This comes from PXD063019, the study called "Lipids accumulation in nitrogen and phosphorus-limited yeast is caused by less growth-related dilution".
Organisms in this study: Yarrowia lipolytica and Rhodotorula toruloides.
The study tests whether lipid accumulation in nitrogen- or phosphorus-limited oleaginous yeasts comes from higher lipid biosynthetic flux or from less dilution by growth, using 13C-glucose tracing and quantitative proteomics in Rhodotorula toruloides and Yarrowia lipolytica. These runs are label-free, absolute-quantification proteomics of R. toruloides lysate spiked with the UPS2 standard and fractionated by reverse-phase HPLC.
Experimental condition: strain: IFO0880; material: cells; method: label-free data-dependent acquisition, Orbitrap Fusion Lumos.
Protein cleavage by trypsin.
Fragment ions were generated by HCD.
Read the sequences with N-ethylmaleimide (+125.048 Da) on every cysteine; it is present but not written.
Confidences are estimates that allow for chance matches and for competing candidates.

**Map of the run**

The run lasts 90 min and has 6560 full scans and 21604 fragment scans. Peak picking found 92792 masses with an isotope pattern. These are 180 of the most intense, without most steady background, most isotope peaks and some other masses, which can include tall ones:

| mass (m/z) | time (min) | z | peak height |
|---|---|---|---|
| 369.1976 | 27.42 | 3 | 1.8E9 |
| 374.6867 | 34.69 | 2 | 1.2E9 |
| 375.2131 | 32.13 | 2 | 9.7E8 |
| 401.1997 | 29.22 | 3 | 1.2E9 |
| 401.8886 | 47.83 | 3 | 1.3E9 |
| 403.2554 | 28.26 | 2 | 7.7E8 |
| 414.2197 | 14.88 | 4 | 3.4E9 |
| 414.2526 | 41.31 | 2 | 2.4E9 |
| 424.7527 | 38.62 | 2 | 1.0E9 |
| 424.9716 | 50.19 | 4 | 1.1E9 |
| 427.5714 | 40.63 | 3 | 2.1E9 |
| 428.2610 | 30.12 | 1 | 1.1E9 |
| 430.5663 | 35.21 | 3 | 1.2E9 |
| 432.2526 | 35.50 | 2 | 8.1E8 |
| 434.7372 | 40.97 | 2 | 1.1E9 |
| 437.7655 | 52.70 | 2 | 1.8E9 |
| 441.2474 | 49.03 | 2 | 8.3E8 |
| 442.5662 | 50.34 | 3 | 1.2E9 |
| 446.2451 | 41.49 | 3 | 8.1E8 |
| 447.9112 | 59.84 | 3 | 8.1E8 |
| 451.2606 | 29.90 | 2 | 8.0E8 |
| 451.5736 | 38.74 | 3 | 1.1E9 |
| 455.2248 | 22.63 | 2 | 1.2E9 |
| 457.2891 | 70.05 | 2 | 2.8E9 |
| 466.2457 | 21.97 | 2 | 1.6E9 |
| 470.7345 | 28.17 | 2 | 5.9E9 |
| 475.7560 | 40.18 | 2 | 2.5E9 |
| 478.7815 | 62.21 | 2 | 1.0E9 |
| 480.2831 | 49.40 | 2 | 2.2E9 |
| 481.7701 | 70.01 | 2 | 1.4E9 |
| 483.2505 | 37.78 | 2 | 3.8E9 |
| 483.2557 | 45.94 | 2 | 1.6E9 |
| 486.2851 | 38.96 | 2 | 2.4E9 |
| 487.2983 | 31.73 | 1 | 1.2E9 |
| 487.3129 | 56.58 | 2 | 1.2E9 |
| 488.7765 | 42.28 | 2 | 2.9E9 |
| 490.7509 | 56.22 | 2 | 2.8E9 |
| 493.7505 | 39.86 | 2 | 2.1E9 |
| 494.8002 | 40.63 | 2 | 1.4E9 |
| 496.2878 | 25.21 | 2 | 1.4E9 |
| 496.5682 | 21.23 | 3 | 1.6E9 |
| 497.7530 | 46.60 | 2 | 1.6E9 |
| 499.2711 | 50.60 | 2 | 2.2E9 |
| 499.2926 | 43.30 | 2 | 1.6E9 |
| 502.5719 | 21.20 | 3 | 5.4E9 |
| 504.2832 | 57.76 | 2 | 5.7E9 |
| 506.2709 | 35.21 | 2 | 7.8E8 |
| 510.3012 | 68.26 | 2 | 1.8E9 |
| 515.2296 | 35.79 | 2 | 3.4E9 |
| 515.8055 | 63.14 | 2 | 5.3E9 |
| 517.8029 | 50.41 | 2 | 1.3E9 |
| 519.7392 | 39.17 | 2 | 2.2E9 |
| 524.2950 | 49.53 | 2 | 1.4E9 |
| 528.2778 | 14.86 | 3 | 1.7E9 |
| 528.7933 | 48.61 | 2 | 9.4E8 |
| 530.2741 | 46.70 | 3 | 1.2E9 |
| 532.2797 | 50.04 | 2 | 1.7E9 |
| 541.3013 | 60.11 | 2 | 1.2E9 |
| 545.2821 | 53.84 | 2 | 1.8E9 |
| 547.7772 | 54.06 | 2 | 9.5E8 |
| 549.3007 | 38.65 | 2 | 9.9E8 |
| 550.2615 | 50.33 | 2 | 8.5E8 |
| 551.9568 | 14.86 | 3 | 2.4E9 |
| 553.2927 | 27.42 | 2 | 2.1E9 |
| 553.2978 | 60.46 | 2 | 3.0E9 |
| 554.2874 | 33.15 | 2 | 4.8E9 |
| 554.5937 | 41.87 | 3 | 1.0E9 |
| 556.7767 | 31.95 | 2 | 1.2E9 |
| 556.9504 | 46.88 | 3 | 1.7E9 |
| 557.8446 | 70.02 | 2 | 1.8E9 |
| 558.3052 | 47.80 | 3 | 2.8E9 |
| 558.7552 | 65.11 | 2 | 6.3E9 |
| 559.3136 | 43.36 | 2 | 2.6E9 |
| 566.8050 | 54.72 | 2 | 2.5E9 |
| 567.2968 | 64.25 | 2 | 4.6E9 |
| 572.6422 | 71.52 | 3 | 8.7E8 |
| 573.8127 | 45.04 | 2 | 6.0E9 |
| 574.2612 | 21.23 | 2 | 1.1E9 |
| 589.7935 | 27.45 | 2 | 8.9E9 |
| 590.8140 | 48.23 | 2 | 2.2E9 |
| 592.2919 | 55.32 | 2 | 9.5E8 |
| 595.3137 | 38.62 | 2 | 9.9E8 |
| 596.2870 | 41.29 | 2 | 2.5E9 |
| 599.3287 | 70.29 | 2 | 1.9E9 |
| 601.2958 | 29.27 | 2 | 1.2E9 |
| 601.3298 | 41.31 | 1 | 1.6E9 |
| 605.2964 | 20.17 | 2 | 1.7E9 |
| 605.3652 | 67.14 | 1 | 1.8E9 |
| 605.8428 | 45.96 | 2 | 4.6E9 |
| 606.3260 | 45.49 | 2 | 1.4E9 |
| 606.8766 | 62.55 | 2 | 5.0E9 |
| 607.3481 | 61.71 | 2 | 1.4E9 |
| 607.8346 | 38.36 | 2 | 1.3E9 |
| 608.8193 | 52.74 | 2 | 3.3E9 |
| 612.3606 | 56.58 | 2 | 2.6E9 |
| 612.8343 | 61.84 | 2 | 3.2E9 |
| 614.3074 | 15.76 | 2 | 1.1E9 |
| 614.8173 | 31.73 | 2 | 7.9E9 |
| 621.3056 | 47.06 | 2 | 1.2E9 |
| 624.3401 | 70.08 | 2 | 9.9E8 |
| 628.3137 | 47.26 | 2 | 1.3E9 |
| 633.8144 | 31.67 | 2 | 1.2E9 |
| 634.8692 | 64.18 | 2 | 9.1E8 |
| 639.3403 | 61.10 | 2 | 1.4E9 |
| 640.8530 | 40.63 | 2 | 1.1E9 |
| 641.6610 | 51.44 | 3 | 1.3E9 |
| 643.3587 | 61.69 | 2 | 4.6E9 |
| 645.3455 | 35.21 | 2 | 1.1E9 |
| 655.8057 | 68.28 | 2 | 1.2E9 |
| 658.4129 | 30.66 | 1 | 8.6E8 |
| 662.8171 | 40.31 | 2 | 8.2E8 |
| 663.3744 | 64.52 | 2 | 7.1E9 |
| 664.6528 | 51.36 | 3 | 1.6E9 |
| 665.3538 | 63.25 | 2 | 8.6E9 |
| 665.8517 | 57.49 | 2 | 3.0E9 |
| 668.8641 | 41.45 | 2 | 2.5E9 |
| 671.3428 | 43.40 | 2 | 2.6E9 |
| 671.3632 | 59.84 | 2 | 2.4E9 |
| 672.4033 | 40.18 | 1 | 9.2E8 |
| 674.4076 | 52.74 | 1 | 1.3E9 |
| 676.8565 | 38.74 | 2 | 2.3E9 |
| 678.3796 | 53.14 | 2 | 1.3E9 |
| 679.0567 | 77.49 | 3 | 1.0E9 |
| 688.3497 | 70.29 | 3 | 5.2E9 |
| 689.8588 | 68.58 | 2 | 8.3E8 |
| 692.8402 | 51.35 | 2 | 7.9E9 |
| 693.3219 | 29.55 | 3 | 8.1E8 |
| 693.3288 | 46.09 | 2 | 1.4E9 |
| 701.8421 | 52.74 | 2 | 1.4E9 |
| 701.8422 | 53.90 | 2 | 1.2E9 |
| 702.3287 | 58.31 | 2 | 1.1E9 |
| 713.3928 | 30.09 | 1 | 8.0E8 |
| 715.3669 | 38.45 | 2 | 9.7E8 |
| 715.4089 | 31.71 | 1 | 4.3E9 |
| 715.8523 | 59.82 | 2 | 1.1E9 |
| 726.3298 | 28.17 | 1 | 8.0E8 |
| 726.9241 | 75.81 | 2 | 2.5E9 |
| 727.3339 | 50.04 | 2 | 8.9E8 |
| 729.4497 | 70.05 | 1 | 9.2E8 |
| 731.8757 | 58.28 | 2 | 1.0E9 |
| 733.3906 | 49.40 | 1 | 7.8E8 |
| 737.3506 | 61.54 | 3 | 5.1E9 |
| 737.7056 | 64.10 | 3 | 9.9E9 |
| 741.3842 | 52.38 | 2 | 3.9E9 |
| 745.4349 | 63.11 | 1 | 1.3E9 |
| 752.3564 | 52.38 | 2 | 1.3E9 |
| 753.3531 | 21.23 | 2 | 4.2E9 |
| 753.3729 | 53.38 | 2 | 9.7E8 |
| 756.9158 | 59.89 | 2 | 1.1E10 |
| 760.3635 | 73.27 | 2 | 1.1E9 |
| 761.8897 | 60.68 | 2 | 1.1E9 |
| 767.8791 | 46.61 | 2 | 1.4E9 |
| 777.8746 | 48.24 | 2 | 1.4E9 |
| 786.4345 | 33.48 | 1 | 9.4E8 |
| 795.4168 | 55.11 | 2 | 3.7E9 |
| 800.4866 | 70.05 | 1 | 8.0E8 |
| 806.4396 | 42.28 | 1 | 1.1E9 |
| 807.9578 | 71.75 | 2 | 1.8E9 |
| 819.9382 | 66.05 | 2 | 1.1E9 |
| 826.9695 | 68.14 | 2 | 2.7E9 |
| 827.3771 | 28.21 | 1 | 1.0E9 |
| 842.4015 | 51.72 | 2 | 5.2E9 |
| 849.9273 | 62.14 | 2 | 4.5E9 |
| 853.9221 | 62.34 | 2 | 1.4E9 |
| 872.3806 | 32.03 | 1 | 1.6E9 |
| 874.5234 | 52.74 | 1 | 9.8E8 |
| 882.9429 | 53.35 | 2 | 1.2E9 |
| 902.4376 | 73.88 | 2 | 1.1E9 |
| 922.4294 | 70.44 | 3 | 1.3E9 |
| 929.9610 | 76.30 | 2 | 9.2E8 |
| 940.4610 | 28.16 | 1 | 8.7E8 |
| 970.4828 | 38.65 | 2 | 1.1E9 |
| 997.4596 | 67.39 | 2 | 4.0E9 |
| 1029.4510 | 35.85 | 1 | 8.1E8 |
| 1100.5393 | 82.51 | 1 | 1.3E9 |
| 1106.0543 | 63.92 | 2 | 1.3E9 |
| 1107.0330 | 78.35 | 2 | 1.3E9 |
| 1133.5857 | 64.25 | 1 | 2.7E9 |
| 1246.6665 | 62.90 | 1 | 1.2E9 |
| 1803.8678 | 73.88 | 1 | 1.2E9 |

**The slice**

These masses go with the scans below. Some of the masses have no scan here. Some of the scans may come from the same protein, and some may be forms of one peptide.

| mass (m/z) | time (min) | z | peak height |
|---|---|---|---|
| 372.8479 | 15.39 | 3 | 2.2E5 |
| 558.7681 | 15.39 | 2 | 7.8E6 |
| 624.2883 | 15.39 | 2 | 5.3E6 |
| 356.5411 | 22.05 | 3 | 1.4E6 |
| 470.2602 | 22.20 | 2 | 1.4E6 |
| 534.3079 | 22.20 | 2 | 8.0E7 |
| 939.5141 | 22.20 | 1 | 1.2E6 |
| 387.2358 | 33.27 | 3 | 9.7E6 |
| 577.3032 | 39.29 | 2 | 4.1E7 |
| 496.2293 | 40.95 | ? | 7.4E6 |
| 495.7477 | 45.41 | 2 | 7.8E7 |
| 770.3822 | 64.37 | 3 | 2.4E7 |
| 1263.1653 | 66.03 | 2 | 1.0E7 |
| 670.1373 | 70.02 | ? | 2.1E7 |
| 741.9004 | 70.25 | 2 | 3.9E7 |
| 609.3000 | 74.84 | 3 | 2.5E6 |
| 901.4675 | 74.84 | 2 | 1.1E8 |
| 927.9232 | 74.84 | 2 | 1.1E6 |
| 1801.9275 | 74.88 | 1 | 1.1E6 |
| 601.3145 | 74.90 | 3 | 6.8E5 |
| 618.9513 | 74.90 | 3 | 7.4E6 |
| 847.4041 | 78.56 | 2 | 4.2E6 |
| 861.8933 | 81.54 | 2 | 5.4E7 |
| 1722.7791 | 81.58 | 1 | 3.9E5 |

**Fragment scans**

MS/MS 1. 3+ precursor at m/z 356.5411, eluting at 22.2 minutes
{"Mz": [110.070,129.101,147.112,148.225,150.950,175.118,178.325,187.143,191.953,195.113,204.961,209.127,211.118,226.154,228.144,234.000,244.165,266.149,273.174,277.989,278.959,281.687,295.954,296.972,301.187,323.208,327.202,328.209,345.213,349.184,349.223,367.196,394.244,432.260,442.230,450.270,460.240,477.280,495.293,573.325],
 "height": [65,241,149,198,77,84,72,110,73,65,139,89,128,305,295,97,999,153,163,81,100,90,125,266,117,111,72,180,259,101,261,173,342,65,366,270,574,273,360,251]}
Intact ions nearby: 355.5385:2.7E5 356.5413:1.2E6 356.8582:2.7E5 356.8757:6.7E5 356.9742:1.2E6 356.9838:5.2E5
Possible peptides:
1. KPPATIDTPK	0.99
Fragment annotation: y1-18 (129.101), y1 (147.112), int. PP (195.113), b2-17 (209.127), b2 (226.154), y2 (244.165), int. PPA (266.149), b3 (323.208), y3-18 (327.202), y3 (345.213), int. PPAT (367.196), b4 (394.244), y4-18 (442.230), y4 (460.240), b5-18 (477.280), b5 (495.293), y5 (573.325)

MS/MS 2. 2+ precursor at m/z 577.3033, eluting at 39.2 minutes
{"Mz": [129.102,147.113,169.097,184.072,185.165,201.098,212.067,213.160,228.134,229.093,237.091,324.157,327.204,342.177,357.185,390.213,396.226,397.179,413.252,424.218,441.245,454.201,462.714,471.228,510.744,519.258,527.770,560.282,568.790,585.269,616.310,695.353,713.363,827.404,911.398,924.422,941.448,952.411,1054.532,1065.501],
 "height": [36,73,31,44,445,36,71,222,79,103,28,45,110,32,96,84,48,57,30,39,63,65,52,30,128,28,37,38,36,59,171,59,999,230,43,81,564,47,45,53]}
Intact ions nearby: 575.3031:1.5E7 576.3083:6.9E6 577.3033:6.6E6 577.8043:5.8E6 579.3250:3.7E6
Possible peptides: no confident match

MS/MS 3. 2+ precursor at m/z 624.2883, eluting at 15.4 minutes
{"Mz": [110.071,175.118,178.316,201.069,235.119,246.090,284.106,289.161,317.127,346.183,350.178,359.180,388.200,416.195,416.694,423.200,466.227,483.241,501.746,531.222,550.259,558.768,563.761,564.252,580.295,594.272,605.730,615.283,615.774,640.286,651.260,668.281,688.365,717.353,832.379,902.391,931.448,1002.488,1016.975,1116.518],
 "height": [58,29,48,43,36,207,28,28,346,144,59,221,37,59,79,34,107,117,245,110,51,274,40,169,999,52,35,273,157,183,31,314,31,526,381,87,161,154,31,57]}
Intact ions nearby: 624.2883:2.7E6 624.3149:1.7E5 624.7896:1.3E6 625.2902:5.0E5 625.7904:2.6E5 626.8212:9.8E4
Possible peptides:
1. MNAVDHPHGGGR	0.99
Fragment annotation: H immonium (110.071), y1 (175.118), int. HP (235.119), b2 (246.090), y3 (289.161), b3 (317.127), y4 (346.183), y7^2+ (359.180), a4 (388.200), b4 (416.195), y8^2+ (416.694), int. AVDH (423.200), y9^2+ (466.227), y5 (483.241), y10^2+ (501.746), b5 (531.222), y11-17^2+ (550.259), y11^2+ (558.768), y6 (580.295), precursor-18^2+ (615.283), precursor-17^2+ (615.774), a6 (640.286), b6-17 (651.260), b6 (668.281), y7 (717.353), y8 (832.379), b8 (902.391), y9 (931.448), y10 (1002.488), y11 (1116.518)

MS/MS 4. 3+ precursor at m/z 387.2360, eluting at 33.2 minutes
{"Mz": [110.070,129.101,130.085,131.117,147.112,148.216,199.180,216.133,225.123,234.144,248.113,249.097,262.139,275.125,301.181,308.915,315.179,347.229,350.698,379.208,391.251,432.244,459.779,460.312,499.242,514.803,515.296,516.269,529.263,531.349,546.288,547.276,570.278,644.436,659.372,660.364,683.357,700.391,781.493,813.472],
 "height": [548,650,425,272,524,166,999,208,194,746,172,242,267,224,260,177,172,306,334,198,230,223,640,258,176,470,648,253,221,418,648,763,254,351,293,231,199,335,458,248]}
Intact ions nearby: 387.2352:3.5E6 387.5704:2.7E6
Possible peptides:
1. LQHHLALLSK	0.99
Fragment annotation: H immonium (110.070), y1-18 (129.101), y1-17 (130.085), y1 (147.112), y2-18 (216.133), b2-17 (225.123), y2 (234.144), int. HH (275.125), b5^2+ (315.179), y3 (347.229), b6^2+ (350.698), b3 (379.208), y7^2+ (391.251), y8^2+ (459.779), y4 (460.312), b4-17 (499.242), y9-18^2+ (514.803), y9-17^2+ (515.296), b4 (516.269), y5 (531.349), y6 (644.436), b6-17 (683.357), b6 (700.391), y7 (781.493), b7 (813.472)

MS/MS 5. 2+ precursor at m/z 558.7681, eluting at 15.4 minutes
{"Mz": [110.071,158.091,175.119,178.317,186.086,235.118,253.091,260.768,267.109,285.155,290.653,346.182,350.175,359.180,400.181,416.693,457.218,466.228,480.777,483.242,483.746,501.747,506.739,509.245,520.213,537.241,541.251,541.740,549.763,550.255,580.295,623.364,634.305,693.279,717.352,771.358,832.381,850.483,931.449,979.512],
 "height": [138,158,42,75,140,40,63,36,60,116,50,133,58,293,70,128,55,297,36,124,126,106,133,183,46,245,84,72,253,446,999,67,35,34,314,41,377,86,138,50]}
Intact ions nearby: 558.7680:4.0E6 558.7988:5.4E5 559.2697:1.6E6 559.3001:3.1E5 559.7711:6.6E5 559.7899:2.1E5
Compared with scan 3, the neutral mass is about 131.04 Da lighter. The two peak together, so the shorter may have broken off the longer in the ion source. Shared peaks include that scan's y6, y7, y7^2+, y8, y8^2+, y9, y9^2+ and y10^2+. Shifted by that mass: that scan's b3 to 186.086 (b2 here), b4 to 285.155 (b3 here), b5 to 400.181 (b4 here), b6 to 537.241 (b5 here), b8 to 771.358 (b7 here).
Possible peptides:
1. NAVDHPHGGGR	0.99
Fragment annotation: H immonium (110.071), a2 (158.091), y1 (175.119), b2 (186.086), int. HP (235.118), int. DH (253.091), b3 (285.155), y6^2+ (290.653), y4 (346.182), y7^2+ (359.180), b4 (400.181), y8^2+ (416.693), y9-18^2+ (457.218), y9^2+ (466.228), y5 (483.242), y10^2+ (501.747), a5 (509.245), b5-17 (520.213), b5 (537.241), precursor-18^2+ (549.763), precursor-17^2+ (550.255), y6 (580.295), y7 (717.352), b7 (771.358), y8 (832.381), y9 (931.449)

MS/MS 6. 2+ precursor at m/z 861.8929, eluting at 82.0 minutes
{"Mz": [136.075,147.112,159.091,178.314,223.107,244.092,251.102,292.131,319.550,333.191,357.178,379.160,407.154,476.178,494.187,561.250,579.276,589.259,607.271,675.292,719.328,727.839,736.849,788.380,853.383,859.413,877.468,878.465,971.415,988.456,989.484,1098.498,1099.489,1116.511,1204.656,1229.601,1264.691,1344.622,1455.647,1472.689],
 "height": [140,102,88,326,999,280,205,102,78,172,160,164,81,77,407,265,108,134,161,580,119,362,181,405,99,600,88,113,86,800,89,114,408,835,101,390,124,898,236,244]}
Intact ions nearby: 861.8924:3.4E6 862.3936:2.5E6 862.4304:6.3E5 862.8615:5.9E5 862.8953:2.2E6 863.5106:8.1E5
Possible peptides:
1. SYQDLQEALNCWK	0.99
Fragment annotation: Y immonium (136.075), y1 (147.112), W immonium (159.091), a2 (223.107), int. QD (244.092), b2 (251.102), int. YQ (292.131), y2 (333.191), int. QDL (357.178), b3 (379.160), int. YQD (407.154), b4-18 (476.178), b4 (494.187), y3 (561.250), a5 (579.276), b5-18 (589.259), b5 (607.271), y4 (675.292), y11-18^2+ (727.839), y11^2+ (736.849), y5 (788.380), precursor-17^2+ (853.383), y6 (859.413), y7-17 (971.415), y7 (988.456), y8-18 (1098.498), y8-17 (1099.489), y8 (1116.511), y9 (1229.601), y10 (1344.622), y11-17 (1455.647), y11 (1472.689)

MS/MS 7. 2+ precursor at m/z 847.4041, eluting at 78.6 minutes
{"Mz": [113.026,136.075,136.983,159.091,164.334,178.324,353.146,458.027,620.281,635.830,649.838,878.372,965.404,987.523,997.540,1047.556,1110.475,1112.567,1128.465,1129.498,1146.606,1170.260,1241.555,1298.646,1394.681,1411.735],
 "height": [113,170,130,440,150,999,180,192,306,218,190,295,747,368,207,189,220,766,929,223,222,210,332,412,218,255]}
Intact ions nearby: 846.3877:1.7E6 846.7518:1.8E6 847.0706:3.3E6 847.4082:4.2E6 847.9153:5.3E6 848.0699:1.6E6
Possible peptides: none found

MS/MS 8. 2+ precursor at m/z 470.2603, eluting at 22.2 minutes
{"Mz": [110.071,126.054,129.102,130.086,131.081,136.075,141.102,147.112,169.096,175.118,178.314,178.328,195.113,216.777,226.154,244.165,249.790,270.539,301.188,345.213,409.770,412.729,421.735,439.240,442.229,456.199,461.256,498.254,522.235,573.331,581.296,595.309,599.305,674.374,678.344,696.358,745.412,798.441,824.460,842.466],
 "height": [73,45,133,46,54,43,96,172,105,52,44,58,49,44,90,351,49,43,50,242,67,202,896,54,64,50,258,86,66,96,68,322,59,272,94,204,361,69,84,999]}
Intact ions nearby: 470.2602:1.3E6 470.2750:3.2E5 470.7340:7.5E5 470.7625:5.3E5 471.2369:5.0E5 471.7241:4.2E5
Against scan 1, this peptide measures about 128.10 Da lighter. The peaks in common include that scan's y1, y2, y3 and y5. Shifted by that mass: that scan's b3 to 195.113 (b2 here).
Possible peptides:
1. PPATIDTPK	0.99
Fragment annotation: y1-18 (129.102), y1-17 (130.086), int. PA-28 (141.102), y1 (147.112), int. PA (169.096), b2 (195.113), y2-18 (226.154), y2 (244.165), y3 (345.213), y8-18^2+ (412.729), y8^2+ (421.735), y4-18 (442.229), precursor-18^2+ (461.256), int. PATID (498.254), y5 (573.331), b6 (595.309), int. PATIDT (599.305), y6 (674.374), b7-18 (678.344), b7 (696.358), y7 (745.412), y8-18 (824.460), y8 (842.466)

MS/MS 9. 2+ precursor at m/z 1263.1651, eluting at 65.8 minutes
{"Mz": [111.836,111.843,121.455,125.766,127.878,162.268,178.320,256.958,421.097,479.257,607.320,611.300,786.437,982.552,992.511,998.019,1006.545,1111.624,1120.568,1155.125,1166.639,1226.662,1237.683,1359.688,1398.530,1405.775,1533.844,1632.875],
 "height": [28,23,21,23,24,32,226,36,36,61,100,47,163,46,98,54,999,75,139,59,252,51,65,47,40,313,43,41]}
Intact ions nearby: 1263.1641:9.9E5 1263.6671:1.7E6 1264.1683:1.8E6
Possible peptides:
1. TDSPLPPNAVQPAAPSPVPLTEAQK	0.90
Fragment annotation: int. PPNAVQ (607.320), b6 (611.300), y7 (786.437), y9 (982.552), b10 (992.511), y20-17^2+ (998.019), y20^2+ (1006.545), y22^2+ (1111.624), b11 (1120.568), y23^2+ (1155.125), y11 (1166.639), y12 (1237.683), b14 (1359.688), y14 (1405.775), y15 (1533.844), y16 (1632.875)

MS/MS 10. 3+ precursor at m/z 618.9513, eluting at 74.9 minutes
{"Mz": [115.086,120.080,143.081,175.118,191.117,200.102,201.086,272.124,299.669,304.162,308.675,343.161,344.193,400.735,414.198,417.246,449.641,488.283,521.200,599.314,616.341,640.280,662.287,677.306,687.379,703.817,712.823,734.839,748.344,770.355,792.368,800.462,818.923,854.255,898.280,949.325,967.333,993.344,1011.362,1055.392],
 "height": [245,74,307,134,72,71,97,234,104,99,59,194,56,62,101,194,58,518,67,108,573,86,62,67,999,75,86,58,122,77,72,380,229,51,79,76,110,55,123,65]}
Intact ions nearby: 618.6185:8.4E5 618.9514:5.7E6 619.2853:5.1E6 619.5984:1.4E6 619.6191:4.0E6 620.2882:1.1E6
Possible peptides:
1. AAEAAGSTETLIAQALER plus an iron(III) ion in place of three protons (+52.911 Da), site not determined	0.90
Fragment annotation: a2 (115.086), b2 (143.081), y1 (175.118), int. AQ (200.102), int. AE (201.086), b3 (272.124), y5-18^2+ (299.669), y2 (304.162), y5^2+ (308.675), b4 (343.161), y6^2+ (344.193), y7^2+ (400.735), b5 (414.198), y3 (417.246), y4 (488.283), y5-17 (599.314), y5 (616.341), y6 (687.379), y15^2+ (792.368), y7 (800.462), b11 (1055.392)

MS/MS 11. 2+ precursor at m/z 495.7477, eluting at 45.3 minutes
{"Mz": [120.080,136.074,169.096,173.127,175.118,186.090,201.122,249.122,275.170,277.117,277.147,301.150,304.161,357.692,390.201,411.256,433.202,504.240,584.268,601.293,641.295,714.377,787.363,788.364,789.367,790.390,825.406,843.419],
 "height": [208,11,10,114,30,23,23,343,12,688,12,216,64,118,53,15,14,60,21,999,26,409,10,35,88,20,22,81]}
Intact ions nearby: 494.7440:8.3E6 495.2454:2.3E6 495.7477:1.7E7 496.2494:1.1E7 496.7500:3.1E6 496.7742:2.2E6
Possible peptides:
1. FELPAEER	0.99
Fragment annotation: F immonium (120.080), int. PA (169.096), y1 (175.118), a2 (249.122), b2 (277.117), y5^2+ (301.150), y2 (304.161), y6^2+ (357.692), b3 (390.201), y3 (433.202), y4 (504.240), y5-17 (584.268), y5 (601.293), y6 (714.377), y7-18 (825.406), y7 (843.419)

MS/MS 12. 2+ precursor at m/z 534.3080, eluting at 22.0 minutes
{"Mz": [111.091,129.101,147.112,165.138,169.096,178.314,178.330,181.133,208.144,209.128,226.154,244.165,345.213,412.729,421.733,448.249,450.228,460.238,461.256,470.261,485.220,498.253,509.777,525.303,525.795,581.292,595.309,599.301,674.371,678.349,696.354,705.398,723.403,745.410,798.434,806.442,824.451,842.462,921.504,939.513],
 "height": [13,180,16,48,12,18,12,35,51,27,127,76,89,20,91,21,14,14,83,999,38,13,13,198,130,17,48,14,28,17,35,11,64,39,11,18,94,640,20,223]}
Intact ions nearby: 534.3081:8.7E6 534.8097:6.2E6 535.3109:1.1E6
The same neutral mass as scan 1, at another charge and at about the same time. Shared peaks include that scan's b2, y1, y2, y3 and y4.
Possible peptides:
1. KPPATIDTPK	0.99
Fragment annotation: y1-18 (129.101), y1 (147.112), int. PA (169.096), b2-18 (208.144), b2-17 (209.128), b2 (226.154), y2 (244.165), y3 (345.213), b8^2+ (412.729), y8^2+ (421.733), y4 (460.238), b9^2+ (461.256), y9^2+ (470.261), int. PATID (498.253), precursor-18^2+ (525.303), precursor-17^2+ (525.795), int. PPATID (595.309), int. PATIDT (599.301), y6 (674.371), b7-18 (705.398), b7 (723.403), y7 (745.410), b8-18 (806.442), b8 (824.451), y8 (842.462), b9 (921.504), y9 (939.513)

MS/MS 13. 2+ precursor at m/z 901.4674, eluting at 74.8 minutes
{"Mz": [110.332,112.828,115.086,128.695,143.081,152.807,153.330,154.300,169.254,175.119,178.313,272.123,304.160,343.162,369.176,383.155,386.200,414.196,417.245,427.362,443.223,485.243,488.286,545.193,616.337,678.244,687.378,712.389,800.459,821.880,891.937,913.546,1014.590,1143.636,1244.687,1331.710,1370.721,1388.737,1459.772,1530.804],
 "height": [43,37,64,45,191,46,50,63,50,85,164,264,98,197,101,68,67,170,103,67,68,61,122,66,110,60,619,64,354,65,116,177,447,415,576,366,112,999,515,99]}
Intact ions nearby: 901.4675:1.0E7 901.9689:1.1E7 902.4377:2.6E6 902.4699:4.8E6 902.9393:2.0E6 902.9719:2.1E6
Compared with scan 10, the neutral mass is about 52.91 Da lighter. Shared peaks include that scan's b5, y1, y2, y3, y4, y5, y6 and y7.
Possible peptides:
1. AAEAAGSTETLIAQALER	0.99
Fragment annotation: a2 (115.086), b2 (143.081), y1 (175.119), b3 (272.123), y2 (304.160), b4 (343.162), a5 (386.200), b5 (414.196), y3 (417.245), y4 (488.286), y5 (616.337), y6 (687.378), y7 (800.459), y8 (913.546), y9 (1014.590), y10 (1143.636), y11 (1244.687), y12 (1331.710), y13-18 (1370.721), y13 (1388.737), y14 (1459.772), y15 (1530.804)

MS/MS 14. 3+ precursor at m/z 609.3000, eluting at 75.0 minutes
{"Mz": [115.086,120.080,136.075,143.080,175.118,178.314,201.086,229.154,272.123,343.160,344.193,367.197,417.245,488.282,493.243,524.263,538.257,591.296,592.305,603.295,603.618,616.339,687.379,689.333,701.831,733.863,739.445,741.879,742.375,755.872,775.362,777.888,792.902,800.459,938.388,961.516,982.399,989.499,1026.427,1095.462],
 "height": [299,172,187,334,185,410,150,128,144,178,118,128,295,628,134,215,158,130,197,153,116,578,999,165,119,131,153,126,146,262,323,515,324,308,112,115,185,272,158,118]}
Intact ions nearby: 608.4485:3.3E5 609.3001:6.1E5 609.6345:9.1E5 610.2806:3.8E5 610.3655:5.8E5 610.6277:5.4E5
Compared with scan 13, this peptide measures about 23.96 Da heavier. Shared peaks include scan 13's b3, b4, y1, y3, y4, y5, y6 and y7.
Possible peptides:
1. AAEAAGSTETLIAQALER and an aluminium ion in place of three protons (+23.958 Da), position not fixed by the fragments	0.90
Fragment annotation: a2 (115.086), b2 (143.080), y1 (175.118), int. AE (201.086), b3 (272.123), b4 (343.160), y6^2+ (344.193), y3 (417.245), y4 (488.282), precursor-18^3+ (603.295), precursor-17^3+ (603.618), y5 (616.339), y6 (687.379), y14-17^2+ (733.863), y14^2+ (742.375), y15^2+ (777.888), y7 (800.459), b11 (1026.427)

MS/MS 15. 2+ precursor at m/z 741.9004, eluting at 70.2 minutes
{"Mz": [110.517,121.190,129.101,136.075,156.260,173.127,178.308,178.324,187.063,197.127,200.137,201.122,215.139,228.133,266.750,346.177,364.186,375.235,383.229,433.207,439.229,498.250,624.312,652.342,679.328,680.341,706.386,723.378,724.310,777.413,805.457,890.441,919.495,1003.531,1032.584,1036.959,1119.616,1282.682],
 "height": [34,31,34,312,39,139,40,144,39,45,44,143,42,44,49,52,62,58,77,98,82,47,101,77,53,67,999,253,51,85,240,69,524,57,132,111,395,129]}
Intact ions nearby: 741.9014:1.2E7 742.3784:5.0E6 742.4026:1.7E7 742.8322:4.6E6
Possible peptides:
1. SLYSLNVPAYSIR	0.99
Fragment annotation: Y immonium (136.075), a2 (173.127), int. VP (197.127), int. LN-28 (200.137), b2 (201.122), int. LN (228.133), b3-18 (346.177), b3 (364.186), y3 (375.235), b4-18 (433.207), y6 (706.386), b7 (777.413), y7 (805.457), y8 (919.495), y9 (1032.584), y10 (1119.616), y11 (1282.682)

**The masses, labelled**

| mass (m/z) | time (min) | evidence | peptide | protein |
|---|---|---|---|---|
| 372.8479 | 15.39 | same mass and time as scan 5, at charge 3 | NAVDHPHGGGR | Large ribosomal subunit protein uL2m (A0A0K3CFA8) |
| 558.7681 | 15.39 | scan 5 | NAVDHPHGGGR | Large ribosomal subunit protein uL2m (A0A0K3CFA8) |
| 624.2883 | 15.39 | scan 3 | MNAVDHPHGGGR | Large ribosomal subunit protein uL2m (A0A0K3CFA8) |
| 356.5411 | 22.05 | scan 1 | KPPATIDTPK | Translation initiation factor IF-2 (A0A2T0AIY5) |
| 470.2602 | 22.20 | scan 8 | PPATIDTPK | Translation initiation factor IF-2 (A0A2T0AIY5) |
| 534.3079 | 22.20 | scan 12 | KPPATIDTPK | Translation initiation factor IF-2 (A0A2T0AIY5) |
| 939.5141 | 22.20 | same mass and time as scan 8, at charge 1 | PPATIDTPK | Translation initiation factor IF-2 (A0A2T0AIY5) |
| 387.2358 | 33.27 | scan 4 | LQHHLALLSK | PIN domain-containing protein (A0A0K3CGD3) |
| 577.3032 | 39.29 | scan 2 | no label | - |
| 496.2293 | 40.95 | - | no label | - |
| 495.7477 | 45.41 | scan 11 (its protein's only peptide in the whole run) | FELPAEER | Required for respiratory growth protein 9, mitochondrial (A0A0K3CS48) (rests on one peptide) |
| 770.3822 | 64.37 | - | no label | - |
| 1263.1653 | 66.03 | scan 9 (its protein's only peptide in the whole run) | TDSPLPPNAVQPAAPSPVPLTEAQK | BY PROTMAP: gi|472582287|gb|EMS19979.1| vacuolar amino acid transporter 4 [Rhodosporidium toruloides NP11] gi|647400192|emb|CDR45461.1| RHTO0S11e00452g1_1 [Rhodosporidium toruloides] (A0A0K3CAM6) (rests on one peptide) |
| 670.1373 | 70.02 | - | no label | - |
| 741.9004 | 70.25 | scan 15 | SLYSLNVPAYSIR | RHTO0S17e01354g1_1 (A0A061BEC1) |
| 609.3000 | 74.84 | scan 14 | AAEAAGSTETLIAQALER with an aluminium ion in place of three protons (+23.958 Da) (unlocalised) | Translation initiation factor IF-2 (A0A2T0AIY5) |
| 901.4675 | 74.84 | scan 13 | AAEAAGSTETLIAQALER | Translation initiation factor IF-2 (A0A2T0AIY5) |
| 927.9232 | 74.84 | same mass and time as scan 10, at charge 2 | AAEAAGSTETLIAQALER, carrying an iron(III) ion in place of three protons (+52.911 Da) at an undetermined site | Translation initiation factor IF-2 (A0A2T0AIY5) |
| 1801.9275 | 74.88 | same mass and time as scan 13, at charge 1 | AAEAAGSTETLIAQALER | Translation initiation factor IF-2 (A0A2T0AIY5) |
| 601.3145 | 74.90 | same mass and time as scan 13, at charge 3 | AAEAAGSTETLIAQALER | Translation initiation factor IF-2 (A0A2T0AIY5) |
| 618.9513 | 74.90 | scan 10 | AAEAAGSTETLIAQALER with an iron(III) ion in place of three protons (+52.911 Da) (unlocalised) | Translation initiation factor IF-2 (A0A2T0AIY5) |
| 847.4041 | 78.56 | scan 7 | no label | - |
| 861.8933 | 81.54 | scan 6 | SYQDLQEALNCWK | RHTO0S17e01354g1_1 (A0A061BEC1) |
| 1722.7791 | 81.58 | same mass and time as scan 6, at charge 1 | SYQDLQEALNCWK | RHTO0S17e01354g1_1 (A0A061BEC1) |

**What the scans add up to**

- Scans 1, 8, 10, 12, 13 and 14: 3 peptides of Translation initiation factor IF-2 (AAT19DRAFT_9024, A0A2T0AIY5). These scans cover residues 67-84 and 220-229 of its 327 residues.
- Scans 3 and 5: 2 peptides of Large ribosomal subunit protein uL2m (FGENESH: predicted gene_8.105, A0A0K3CFA8). These scans cover residues 346-357 of its 407 residues.
- Scans 6 and 15: 2 peptides of RHTO0S17e01354g1_1 (RHTO0S_17e01354g, A0A061BEC1). These scans cover residues 41-53 and 79-91 of its 130 residues.